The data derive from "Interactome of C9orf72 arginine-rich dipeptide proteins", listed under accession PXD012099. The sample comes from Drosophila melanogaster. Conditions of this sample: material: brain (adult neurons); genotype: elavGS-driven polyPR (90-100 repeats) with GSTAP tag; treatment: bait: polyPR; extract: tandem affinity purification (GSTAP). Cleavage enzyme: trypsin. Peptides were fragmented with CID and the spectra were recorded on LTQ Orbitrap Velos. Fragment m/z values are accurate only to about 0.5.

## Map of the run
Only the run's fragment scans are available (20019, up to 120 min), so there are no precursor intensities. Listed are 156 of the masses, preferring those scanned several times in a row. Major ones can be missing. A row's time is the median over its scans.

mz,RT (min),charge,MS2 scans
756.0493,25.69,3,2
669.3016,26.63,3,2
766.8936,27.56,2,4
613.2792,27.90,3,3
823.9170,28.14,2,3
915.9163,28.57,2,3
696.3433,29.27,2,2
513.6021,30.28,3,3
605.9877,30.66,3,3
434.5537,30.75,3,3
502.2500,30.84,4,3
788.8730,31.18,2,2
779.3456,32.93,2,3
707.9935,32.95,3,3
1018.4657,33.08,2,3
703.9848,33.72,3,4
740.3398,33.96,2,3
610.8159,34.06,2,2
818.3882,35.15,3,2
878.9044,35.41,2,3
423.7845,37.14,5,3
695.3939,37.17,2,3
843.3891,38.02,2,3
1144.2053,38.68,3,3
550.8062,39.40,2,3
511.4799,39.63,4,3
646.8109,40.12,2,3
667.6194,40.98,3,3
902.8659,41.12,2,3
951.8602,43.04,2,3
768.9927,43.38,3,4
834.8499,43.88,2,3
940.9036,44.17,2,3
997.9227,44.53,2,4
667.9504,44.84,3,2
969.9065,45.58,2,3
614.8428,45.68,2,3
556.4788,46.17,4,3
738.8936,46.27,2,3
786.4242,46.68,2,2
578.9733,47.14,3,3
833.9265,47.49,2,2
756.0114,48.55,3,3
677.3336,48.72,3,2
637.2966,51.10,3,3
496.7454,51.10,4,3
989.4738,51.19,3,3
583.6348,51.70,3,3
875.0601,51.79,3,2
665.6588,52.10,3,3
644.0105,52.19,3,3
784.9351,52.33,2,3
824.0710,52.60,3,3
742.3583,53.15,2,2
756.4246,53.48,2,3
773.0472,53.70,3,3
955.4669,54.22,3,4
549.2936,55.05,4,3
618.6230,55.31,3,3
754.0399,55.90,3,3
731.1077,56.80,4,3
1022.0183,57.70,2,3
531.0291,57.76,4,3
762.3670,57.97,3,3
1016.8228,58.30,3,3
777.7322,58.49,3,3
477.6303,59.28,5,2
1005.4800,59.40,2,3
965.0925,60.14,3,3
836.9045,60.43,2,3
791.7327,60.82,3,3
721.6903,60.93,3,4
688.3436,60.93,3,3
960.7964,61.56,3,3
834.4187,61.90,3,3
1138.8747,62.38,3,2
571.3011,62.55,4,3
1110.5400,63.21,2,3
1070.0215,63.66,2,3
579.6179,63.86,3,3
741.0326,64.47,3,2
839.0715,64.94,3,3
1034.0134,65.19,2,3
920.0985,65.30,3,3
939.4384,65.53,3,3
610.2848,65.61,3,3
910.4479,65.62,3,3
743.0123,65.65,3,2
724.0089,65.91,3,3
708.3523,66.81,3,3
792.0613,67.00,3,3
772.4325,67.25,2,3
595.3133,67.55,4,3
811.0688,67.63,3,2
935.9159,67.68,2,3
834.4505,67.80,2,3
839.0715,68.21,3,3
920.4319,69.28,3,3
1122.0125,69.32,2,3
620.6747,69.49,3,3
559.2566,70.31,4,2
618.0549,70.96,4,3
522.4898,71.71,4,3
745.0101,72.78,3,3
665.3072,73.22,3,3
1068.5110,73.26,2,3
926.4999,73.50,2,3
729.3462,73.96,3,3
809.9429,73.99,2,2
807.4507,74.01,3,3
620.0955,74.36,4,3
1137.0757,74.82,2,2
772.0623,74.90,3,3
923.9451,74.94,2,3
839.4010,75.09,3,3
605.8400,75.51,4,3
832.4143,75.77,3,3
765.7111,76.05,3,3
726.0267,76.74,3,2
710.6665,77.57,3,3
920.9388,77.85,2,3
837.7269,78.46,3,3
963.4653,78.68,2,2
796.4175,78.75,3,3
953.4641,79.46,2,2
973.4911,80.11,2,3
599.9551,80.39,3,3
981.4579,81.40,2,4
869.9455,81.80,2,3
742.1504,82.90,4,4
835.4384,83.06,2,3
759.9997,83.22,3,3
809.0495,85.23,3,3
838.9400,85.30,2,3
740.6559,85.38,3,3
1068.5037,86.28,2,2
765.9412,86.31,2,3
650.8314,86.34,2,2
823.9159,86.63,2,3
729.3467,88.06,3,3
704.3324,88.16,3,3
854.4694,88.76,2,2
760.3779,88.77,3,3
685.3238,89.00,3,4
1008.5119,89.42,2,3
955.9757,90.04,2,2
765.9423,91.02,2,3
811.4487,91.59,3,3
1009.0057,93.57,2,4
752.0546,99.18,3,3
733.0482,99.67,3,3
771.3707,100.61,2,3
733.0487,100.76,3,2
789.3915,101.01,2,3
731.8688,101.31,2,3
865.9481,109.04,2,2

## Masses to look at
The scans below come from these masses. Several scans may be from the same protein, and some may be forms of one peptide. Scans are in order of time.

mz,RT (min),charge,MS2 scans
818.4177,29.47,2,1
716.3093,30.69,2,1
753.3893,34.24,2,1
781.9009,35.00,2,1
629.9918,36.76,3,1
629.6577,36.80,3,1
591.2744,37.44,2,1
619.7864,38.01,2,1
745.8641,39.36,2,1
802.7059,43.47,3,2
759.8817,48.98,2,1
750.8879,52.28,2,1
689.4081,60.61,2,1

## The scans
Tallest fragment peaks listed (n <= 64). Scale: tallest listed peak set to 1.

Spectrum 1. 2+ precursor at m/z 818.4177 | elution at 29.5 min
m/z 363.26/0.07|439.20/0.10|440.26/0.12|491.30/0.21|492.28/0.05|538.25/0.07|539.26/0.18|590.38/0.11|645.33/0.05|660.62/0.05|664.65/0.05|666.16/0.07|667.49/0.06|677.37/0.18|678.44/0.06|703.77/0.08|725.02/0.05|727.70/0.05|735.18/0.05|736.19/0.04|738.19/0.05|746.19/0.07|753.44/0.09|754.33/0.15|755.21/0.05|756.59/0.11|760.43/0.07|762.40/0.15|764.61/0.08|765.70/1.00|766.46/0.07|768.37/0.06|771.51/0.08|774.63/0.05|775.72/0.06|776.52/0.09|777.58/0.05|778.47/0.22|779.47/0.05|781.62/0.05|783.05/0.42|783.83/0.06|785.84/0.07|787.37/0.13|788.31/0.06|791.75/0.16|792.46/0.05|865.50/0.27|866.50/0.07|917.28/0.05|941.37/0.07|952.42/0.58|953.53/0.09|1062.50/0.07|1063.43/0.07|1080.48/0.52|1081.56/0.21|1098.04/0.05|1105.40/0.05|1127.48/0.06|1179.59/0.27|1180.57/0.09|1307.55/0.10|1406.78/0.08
Putative peptide: QTVQVQSSTSVQTSR
P(correct): 99%
Other possibilities: none close
From: RH45712p (dokb, Q9VU75)
Peak identities:
| m/z | ion |
|---|---|
| 363.26 | y3 |
| 491.30 | y4 |
| 590.38 | y5 |
| 677.37 | y6 |
| 778.47 | y7 |
| 865.50 | y8 |
| 952.42 | y9 |
| 1080.48 | y10 |
| 1179.59 | y11 |
| 1307.55 | y12 |
| 1406.78 | y13 |
| 771.51 | b7 |
| 760.43 | y7-H2O |
| 1062.50 | y10-H2O |
| 1063.43 | y10-NH3 |
| 439.20 | b4-H2O |
| 440.26 | b4-NH3 |
| 538.25 | b5-H2O |
| 539.26 | b5-NH3 |
| 667.49 | b6-NH3 |
| 753.44 | b7-H2O |
| 754.33 | b7-NH3 or y14^2 |
| 492.28 | y4 13C |
| 678.44 | y6 13C |
| 779.47 | y7 13C |
| 866.50 | y8 13C |
| 953.53 | y9 13C |
| 1081.56 | y10 13C |
| 1180.57 | y11 13C |

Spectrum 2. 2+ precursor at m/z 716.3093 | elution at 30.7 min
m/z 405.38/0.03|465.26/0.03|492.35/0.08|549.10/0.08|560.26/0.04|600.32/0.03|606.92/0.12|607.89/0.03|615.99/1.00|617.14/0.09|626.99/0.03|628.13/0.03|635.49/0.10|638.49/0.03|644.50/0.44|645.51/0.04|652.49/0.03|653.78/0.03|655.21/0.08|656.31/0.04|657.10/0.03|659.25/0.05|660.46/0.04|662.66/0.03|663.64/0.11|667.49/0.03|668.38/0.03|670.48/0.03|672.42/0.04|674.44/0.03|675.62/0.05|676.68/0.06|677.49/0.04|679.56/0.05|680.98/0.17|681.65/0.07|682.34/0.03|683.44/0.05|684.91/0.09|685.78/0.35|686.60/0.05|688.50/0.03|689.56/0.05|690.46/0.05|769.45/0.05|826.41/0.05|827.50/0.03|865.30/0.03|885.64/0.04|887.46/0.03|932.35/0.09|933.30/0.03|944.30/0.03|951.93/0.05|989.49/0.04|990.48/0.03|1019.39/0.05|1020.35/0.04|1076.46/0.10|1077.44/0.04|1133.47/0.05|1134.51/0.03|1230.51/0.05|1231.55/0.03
Putative peptide: unassigned

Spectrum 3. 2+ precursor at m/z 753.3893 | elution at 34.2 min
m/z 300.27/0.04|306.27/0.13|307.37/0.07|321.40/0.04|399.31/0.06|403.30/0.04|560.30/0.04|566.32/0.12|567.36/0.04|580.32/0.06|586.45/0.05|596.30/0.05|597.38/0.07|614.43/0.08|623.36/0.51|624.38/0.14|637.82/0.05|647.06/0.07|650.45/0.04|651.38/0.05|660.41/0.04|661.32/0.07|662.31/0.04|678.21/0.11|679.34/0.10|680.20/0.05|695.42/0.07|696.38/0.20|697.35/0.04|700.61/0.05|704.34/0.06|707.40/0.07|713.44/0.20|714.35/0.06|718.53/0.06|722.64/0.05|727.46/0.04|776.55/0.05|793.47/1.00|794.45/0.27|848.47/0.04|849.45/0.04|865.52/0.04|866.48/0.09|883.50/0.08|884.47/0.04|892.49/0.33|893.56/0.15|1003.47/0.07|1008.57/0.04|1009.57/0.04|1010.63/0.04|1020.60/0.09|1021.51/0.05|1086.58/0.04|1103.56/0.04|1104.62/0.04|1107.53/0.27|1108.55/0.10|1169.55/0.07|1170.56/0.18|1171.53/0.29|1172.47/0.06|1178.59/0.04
Putative peptide: VNNASQVGLGYQQK
P(correct): 99%
Other possibilities: none close
From: Voltage-dependent anion-selective channel (porin, Q94920)
Peak identities:
| m/z | ion |
|---|---|
| 403.30 | y3 |
| 566.32 | y4 |
| 623.36 | y5 |
| 793.47 | y7 |
| 892.49 | y8 |
| 1020.60 | y9 |
| 1107.53 | y10 |
| 1178.59 | y11 |
| 399.31 | b4 |
| 614.43 | b6 |
| 713.44 | b7 |
| 883.50 | b9 |
| 1103.56 | b11 |
| 718.53 | y6-H2O |
| 1003.47 | y9-NH3 |
| 596.30 | b6-H2O |
| 597.38 | b6-NH3 |
| 695.42 | b7-H2O |
| 696.38 | b7-NH3 |
| 865.52 | b9-H2O |
| 866.48 | b9-NH3 |
| 1086.58 | b11-NH3 |
| 300.27 | a3 |
| 567.36 | y4 13C |
| 624.38 | y5 13C |
| 697.35 | b7-NH3 13C |
| 714.35 | b7 13C |
| 794.45 | y7 13C |
| 884.47 | b9 13C |
| 893.56 | y8 13C |
| 1021.51 | y9 13C |
| 1104.62 | b11 13C |
| 1108.55 | y10 13C |

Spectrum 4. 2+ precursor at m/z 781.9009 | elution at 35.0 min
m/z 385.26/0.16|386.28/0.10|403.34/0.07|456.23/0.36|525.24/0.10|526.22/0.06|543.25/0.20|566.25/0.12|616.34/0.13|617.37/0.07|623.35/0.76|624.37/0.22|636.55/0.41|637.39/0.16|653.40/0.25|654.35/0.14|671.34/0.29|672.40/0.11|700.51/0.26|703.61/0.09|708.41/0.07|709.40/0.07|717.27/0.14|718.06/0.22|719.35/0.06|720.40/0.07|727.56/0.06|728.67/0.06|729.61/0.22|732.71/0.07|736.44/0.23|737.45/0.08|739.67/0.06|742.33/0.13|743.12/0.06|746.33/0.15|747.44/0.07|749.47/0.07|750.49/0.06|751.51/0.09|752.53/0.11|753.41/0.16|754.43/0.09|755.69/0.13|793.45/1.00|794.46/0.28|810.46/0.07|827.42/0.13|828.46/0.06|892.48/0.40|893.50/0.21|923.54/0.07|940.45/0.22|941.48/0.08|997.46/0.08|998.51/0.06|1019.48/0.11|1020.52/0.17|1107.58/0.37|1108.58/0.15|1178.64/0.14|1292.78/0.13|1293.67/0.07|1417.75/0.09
Compared with scan 3, the neutral mass is about 57.02 Da heavier. Shared peaks include scan 3's y3, y4, y5, y7, y8, y9, y10 and y11. Moved by the same mass: scan 3's b4 to 456.23, b6 to 671.34, b9 to 940.45.
Putative peptide: (cam)-VNNASQVGLGYQQK
P(correct): 70%
Other possibilities: none close
From: Voltage-dependent anion-selective channel (porin, Q94920), if the peptide is right
Peak identities:
| m/z | ion |
|---|---|
| 403.34 | y3 |
| 566.25 | y4 |
| 623.35 | y5 |
| 736.44 | y6 |
| 793.45 | y7 |
| 892.48 | y8 |
| 1020.52 | y9 |
| 1107.58 | y10 |
| 1178.64 | y11 |
| 1292.78 | y12 |
| 456.23 | b4 |
| 543.25 | b5 |
| 671.34 | b6 |
| 827.42 | b8 |
| 940.45 | b9 |
| 997.46 | b10 |
| 719.35 | y6-NH3 |
| 525.24 | b5-H2O |
| 653.40 | b6-H2O |
| 753.41 | b7-NH3 |
| 810.46 | b8-NH3 |
| 923.54 | b9-NH3 |
| 385.26 | b3 or y3-H2O |
| 624.37 | y5 13C |
| 672.40 | b6 13C |
| 737.45 | y6 13C |
| 754.43 | b7-NH3 13C |
| 794.46 | y7 13C |
| 828.46 | b8 13C |
| 893.50 | y8 13C |
| 941.48 | b9 13C |
| 998.51 | b10 13C |
| 1108.58 | y10 13C |
| 1293.67 | y12 13C |

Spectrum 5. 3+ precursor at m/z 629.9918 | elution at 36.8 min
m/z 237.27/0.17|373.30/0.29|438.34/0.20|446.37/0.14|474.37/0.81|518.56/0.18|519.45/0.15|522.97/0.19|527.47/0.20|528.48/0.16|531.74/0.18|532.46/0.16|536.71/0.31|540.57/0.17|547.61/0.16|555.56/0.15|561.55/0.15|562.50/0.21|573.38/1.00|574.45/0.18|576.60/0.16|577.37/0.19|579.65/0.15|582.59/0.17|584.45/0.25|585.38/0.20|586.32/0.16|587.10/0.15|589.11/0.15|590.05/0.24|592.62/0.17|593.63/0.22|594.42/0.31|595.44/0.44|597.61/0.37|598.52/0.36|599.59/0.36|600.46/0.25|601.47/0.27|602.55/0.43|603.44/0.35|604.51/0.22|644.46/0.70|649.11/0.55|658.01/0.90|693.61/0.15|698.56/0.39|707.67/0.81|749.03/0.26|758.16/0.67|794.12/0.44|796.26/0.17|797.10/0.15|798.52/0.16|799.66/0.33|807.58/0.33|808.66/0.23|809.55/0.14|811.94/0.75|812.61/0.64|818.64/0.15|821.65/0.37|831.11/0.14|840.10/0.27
Putative peptide: TYSSRPVTTSYAVTTPR as its M+1 isotope
P(correct): 99%
Other possibilities: none close
From: Protein anoxia up-regulated (fau, C0HK95)
Peak identities:
| m/z | ion |
|---|---|
| 373.30 | y3 |
| 474.37 | y4 |
| 573.38 | y5 |
| 644.46 | y6 |
| 807.58 | y7 |
| 811.94 | y15^2 |
| 595.44 | b5 |
| 658.01 | b12^2 |
| 707.67 | b13^2 |
| 758.16 | b14^2 |
| 577.37 | b5-H2O |
| 574.45 | y5 13C |

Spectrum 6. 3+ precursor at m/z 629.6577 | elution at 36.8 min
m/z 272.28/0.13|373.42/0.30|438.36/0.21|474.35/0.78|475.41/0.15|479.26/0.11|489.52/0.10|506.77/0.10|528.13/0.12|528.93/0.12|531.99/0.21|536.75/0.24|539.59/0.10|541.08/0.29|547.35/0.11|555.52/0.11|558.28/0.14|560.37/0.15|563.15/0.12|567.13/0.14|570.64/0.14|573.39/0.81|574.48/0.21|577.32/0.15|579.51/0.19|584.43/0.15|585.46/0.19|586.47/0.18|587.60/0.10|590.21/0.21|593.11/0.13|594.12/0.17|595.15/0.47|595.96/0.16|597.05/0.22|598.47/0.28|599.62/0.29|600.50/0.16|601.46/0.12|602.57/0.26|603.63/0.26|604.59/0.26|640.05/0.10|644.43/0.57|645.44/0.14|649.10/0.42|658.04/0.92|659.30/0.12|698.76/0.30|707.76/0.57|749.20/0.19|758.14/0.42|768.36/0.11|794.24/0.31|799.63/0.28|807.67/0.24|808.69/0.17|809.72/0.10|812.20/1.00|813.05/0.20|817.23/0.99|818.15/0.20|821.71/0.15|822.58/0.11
Putative peptide: TYSSRPVTTSYAVTTPR
P(correct): 99%
Other possibilities: none close
From: Protein anoxia up-regulated (fau, C0HK95)
Peak identities:
| m/z | ion |
|---|---|
| 272.28 | y2 |
| 373.42 | y3 |
| 474.35 | y4 |
| 573.39 | y5 |
| 644.43 | y6 |
| 807.67 | y7 |
| 598.47 | y11^2 |
| 812.20 | y15^2 |
| 595.15 | b5 |
| 541.08 | b10^2 |
| 658.04 | b12^2 |
| 707.76 | b13^2 |
| 758.14 | b14^2 |
| 577.32 | b5-H2O |
| 649.10 | b12-H2O^2 |
| 475.41 | y4 13C |
| 574.48 | y5 13C |
| 595.96 | b5 13C |
| 645.44 | y6 13C |

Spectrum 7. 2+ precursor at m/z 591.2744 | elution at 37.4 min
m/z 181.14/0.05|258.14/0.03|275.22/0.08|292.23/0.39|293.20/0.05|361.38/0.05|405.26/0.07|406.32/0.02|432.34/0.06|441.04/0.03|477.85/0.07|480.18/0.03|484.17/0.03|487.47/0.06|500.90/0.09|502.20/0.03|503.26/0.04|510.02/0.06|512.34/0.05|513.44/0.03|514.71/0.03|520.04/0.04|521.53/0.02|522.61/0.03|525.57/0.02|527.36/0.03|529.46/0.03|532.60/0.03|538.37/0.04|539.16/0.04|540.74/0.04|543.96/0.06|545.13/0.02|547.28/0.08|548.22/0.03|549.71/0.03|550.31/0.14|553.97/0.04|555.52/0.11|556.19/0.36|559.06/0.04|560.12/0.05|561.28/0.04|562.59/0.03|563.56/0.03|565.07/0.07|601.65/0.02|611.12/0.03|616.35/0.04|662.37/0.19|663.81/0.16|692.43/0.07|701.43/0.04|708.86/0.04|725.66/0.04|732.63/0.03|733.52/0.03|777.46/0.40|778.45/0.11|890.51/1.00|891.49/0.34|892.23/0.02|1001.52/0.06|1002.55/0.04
Putative peptide: YQLDDDASVR
P(correct): 99%
Other possibilities: none close
From: Voltage-dependent anion-selective channel (porin, Q94920)
Peak identities:
| m/z | ion |
|---|---|
| 361.38 | y3 |
| 432.34 | y4 |
| 547.28 | y5 |
| 662.37 | y6 |
| 777.46 | y7 |
| 890.51 | y8 |
| 292.23 | b2 |
| 405.26 | b3 |
| 1001.52 | y9-NH3 |
| 500.90 | y9-H2O^2 |
| 275.22 | b2-NH3 |
| 503.26 | b4-NH3 |
| 406.32 | b3 13C |
| 548.22 | y5 13C |
| 778.45 | y7 13C |
| 891.49 | y8 13C |
| 1002.55 | y9-NH3 13C |

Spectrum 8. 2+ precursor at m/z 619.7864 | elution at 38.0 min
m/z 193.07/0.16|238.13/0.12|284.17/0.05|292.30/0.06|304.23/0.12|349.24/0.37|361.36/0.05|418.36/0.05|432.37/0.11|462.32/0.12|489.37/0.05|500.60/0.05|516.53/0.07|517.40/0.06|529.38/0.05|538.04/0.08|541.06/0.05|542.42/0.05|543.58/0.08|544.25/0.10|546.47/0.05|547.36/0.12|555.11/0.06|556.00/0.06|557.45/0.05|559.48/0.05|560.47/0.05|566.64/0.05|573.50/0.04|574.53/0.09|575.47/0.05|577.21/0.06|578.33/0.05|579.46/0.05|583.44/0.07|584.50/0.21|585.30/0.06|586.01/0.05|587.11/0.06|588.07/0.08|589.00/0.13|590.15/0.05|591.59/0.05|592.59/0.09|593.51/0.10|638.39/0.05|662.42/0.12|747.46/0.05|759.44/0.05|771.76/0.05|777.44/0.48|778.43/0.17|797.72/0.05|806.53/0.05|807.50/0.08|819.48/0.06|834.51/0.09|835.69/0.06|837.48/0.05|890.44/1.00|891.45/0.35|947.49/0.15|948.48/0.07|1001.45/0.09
Putative peptide: none found

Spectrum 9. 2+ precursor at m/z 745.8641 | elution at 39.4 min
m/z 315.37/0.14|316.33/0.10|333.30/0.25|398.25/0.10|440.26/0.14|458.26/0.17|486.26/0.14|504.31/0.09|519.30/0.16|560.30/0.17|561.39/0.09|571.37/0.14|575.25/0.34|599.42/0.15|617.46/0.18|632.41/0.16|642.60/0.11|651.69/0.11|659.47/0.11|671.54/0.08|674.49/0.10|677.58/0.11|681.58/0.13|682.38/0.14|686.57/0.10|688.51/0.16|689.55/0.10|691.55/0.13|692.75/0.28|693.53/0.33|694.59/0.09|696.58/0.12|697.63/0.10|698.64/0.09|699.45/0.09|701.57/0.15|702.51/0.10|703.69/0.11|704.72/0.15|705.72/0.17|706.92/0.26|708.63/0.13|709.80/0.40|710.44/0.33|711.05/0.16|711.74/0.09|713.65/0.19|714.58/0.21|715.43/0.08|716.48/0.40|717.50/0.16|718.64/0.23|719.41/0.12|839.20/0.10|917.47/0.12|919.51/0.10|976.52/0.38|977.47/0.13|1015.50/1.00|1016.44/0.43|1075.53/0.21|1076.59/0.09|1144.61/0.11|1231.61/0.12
Putative peptide: STASEPTEAEVELK
P(correct): 99%
Other possibilities: none close
From: Uncharacterized protein, isoform H (CG17926, M9NFP8)
Peak identities:
| m/z | ion |
|---|---|
| 617.46 | y5 |
| 688.51 | y6 |
| 1015.50 | y9 |
| 1144.61 | y10 |
| 674.49 | b7 |
| 599.42 | y5-H2O |
| 671.54 | y6-NH3 |
| 693.53 | y13-H2O^2 |
| 458.26 | b5-H2O |
| 1231.61 | y11 or b12 |
| 1016.44 | y9 13C |

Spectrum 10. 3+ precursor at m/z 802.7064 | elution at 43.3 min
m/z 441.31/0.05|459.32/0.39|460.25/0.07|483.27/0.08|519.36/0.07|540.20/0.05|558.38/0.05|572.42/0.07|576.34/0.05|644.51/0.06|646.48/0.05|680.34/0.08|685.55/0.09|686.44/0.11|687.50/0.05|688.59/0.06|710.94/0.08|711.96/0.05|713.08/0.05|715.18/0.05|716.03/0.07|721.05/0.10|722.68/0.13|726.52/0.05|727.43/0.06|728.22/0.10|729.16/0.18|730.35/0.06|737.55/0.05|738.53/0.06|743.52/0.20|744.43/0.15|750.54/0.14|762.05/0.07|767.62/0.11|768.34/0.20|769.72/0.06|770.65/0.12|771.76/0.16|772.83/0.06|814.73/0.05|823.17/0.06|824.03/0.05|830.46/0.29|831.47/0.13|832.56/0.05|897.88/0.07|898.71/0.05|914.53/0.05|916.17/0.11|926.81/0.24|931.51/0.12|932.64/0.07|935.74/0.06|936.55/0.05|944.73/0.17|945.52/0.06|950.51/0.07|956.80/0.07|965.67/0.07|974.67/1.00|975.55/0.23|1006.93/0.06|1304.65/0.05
Putative peptide: TSTTGAGPGGYSYSSTTSGNLPGGTK
P(correct): 90%
Other possibilities: none close
From: Protein anoxia up-regulated (fau, C0HK95)
Peak identities:
| m/z | ion |
|---|---|
| 459.32 | y5 |
| 572.42 | y6 |
| 686.44 | y7 |
| 743.52 | y8 |
| 830.46 | y9 |
| 931.51 | y10 |
| 685.55 | y14^2 |
| 729.16 | y15^2 |
| 916.17 | y19^2 |
| 944.73 | y20^2 |
| 519.36 | b6 |
| 576.34 | b7 |
| 950.51 | b11 |
| 644.51 | b14^2 |
| 738.53 | b16^2 |
| 974.67 | b21^2 |
| 441.31 | y5-H2O |
| 914.53 | y10-NH3 |
| 558.38 | b7-H2O |
| 460.25 | y5 13C |
| 687.50 | y7 13C |
| 831.47 | y9 13C |
| 932.64 | y10 13C |

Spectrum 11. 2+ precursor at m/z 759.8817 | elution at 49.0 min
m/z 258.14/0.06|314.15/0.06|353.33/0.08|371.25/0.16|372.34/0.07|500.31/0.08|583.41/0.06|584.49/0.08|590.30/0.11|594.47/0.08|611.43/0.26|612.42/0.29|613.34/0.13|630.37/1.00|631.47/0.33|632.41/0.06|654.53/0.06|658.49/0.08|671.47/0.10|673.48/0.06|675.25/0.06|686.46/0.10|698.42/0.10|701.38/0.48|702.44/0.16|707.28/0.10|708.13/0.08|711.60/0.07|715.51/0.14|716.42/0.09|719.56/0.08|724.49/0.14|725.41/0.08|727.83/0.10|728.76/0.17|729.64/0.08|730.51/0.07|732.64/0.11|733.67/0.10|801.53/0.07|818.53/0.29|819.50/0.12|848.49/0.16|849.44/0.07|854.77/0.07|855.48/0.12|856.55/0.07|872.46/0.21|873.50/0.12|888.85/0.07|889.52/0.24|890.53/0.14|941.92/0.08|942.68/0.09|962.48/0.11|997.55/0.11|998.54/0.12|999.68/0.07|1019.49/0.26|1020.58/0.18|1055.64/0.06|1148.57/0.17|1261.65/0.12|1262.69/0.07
Putative peptide: (cam)-LSLEGNFAPQSGNK
P(correct): 85%
Other possibilities: none close
From: Voltage-dependent anion-selective channel (porin, Q94920)
Peak identities:
| m/z | ion |
|---|---|
| 630.37 | y6 |
| 701.38 | y7 |
| 848.49 | y8 |
| 962.48 | y9 |
| 1019.49 | y10 |
| 1148.57 | y11 |
| 1261.65 | y12 |
| 258.14 | b2 |
| 371.25 | b3 |
| 500.31 | b4 |
| 671.47 | b6 |
| 818.53 | b7 |
| 889.52 | b8 |
| 612.42 | y6-H2O |
| 353.33 | b3-H2O |
| 801.53 | b7-NH3 |
| 872.46 | b8-NH3 |
| 631.47 | y6 13C |
| 702.44 | y7 13C |
| 819.50 | b7 13C |
| 849.44 | y8 13C |
| 873.50 | b8-NH3 13C |
| 890.53 | b8 13C |
| 1020.58 | y10 13C |
| 1262.69 | y12 13C |

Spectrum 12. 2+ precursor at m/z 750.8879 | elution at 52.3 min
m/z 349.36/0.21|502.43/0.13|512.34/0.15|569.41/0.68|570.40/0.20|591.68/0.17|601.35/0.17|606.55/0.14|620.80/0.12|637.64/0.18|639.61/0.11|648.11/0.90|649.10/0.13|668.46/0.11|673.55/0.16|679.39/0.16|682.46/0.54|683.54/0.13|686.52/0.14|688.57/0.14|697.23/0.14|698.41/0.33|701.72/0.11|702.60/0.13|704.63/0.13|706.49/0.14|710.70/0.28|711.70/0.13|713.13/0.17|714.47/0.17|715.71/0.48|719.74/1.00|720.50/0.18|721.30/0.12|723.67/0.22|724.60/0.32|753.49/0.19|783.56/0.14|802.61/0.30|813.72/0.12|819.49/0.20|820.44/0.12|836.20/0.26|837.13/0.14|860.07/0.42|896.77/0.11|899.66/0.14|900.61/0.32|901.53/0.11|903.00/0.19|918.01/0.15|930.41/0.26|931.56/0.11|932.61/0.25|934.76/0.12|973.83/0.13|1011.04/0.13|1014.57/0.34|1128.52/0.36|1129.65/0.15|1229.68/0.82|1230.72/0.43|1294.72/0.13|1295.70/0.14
Putative peptide: (cam)-LTTNNFALGYTTK
P(correct): 65%
Other possibilities: none close
From: Voltage-dependent anion-selective channel (porin, Q94920), if the peptide is right
Peak identities:
| m/z | ion |
|---|---|
| 349.36 | y3 |
| 512.34 | y4 |
| 569.41 | y5 |
| 682.46 | y6 |
| 753.49 | y7 |
| 900.61 | y8 |
| 1014.57 | y9 |
| 1128.52 | y10 |
| 1229.68 | y11 |
| 601.35 | b5 |
| 819.49 | b7 |
| 932.61 | b8 |
| 570.40 | y5 13C |
| 683.54 | y6 13C |
| 820.44 | b7 13C |
| 901.53 | y8 13C |
| 1129.65 | y10 13C |
| 1230.72 | y11 13C |

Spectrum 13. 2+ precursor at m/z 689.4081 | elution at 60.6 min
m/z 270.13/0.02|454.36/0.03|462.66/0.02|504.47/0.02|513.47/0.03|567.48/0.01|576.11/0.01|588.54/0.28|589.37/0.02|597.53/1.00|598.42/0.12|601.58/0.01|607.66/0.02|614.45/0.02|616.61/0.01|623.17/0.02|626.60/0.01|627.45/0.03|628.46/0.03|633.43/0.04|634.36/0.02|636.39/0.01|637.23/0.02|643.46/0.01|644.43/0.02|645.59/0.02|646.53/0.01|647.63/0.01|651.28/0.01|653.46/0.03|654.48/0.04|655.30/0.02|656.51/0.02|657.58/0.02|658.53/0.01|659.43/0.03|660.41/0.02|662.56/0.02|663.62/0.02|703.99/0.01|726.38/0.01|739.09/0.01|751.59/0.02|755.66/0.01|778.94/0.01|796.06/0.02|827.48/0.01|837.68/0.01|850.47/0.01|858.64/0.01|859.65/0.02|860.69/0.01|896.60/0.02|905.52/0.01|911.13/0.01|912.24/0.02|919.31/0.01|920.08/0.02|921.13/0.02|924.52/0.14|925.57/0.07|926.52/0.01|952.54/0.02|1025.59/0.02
Putative peptide: AIPATPTVPILER
P(correct): 98%
Other possibilities: none close
From: RIC3 acetylcholine receptor chaperone, isoform C (RIC-3, Q9W2N4)
Peak identities:
| m/z | ion |
|---|---|
| 627.45 | y5 |
| 924.52 | y8 |
| 597.53 | y11^2 |
| 454.36 | b5 |
| 504.47 | y9-H2O^2 |
| 588.54 | y11-H2O^2 |
| 925.57 | y8 13C |

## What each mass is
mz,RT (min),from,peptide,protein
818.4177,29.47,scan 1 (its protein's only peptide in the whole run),QTVQVQSSTSVQTSR,dokb (rests on one peptide)
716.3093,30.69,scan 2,no label,-
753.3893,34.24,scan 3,VNNASQVGLGYQQK,porin
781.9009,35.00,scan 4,(cam)-VNNASQVGLGYQQK (uncertain),"porin, if the peptide is right"
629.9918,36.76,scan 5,TYSSRPVTTSYAVTTPR as its M+1 isotope,fau
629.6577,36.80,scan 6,TYSSRPVTTSYAVTTPR,fau
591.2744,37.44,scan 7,YQLDDDASVR,porin
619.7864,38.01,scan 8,no label,-
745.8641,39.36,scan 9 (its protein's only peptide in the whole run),STASEPTEAEVELK,"Uncharacterized protein, isoform H (M9NFP8) (rests on one peptide)"
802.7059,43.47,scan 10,TSTTGAGPGGYSYSSTTSGNLPGGTK,fau
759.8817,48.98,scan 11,(cam)-LSLEGNFAPQSGNK,porin
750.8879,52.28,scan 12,(cam)-LTTNNFALGYTTK (uncertain),"porin, if the peptide is right"
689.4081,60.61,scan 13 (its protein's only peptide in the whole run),AIPATPTVPILER,RIC-3 (rests on one peptide)

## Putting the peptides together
- Scans 3, 7 and 11: 3 peptides of Voltage-dependent anion-selective channel (porin, Q94920). These scans cover residues 96-109, 224-233 and 236-249 of its 282 residues. Scans 4 and 12 may belong here too.
- Scans 5, 6 and 10: 2 peptides of Protein anoxia up-regulated (fau, C0HK95). These scans cover residues 12-28 and 98-123 of its 131 residues.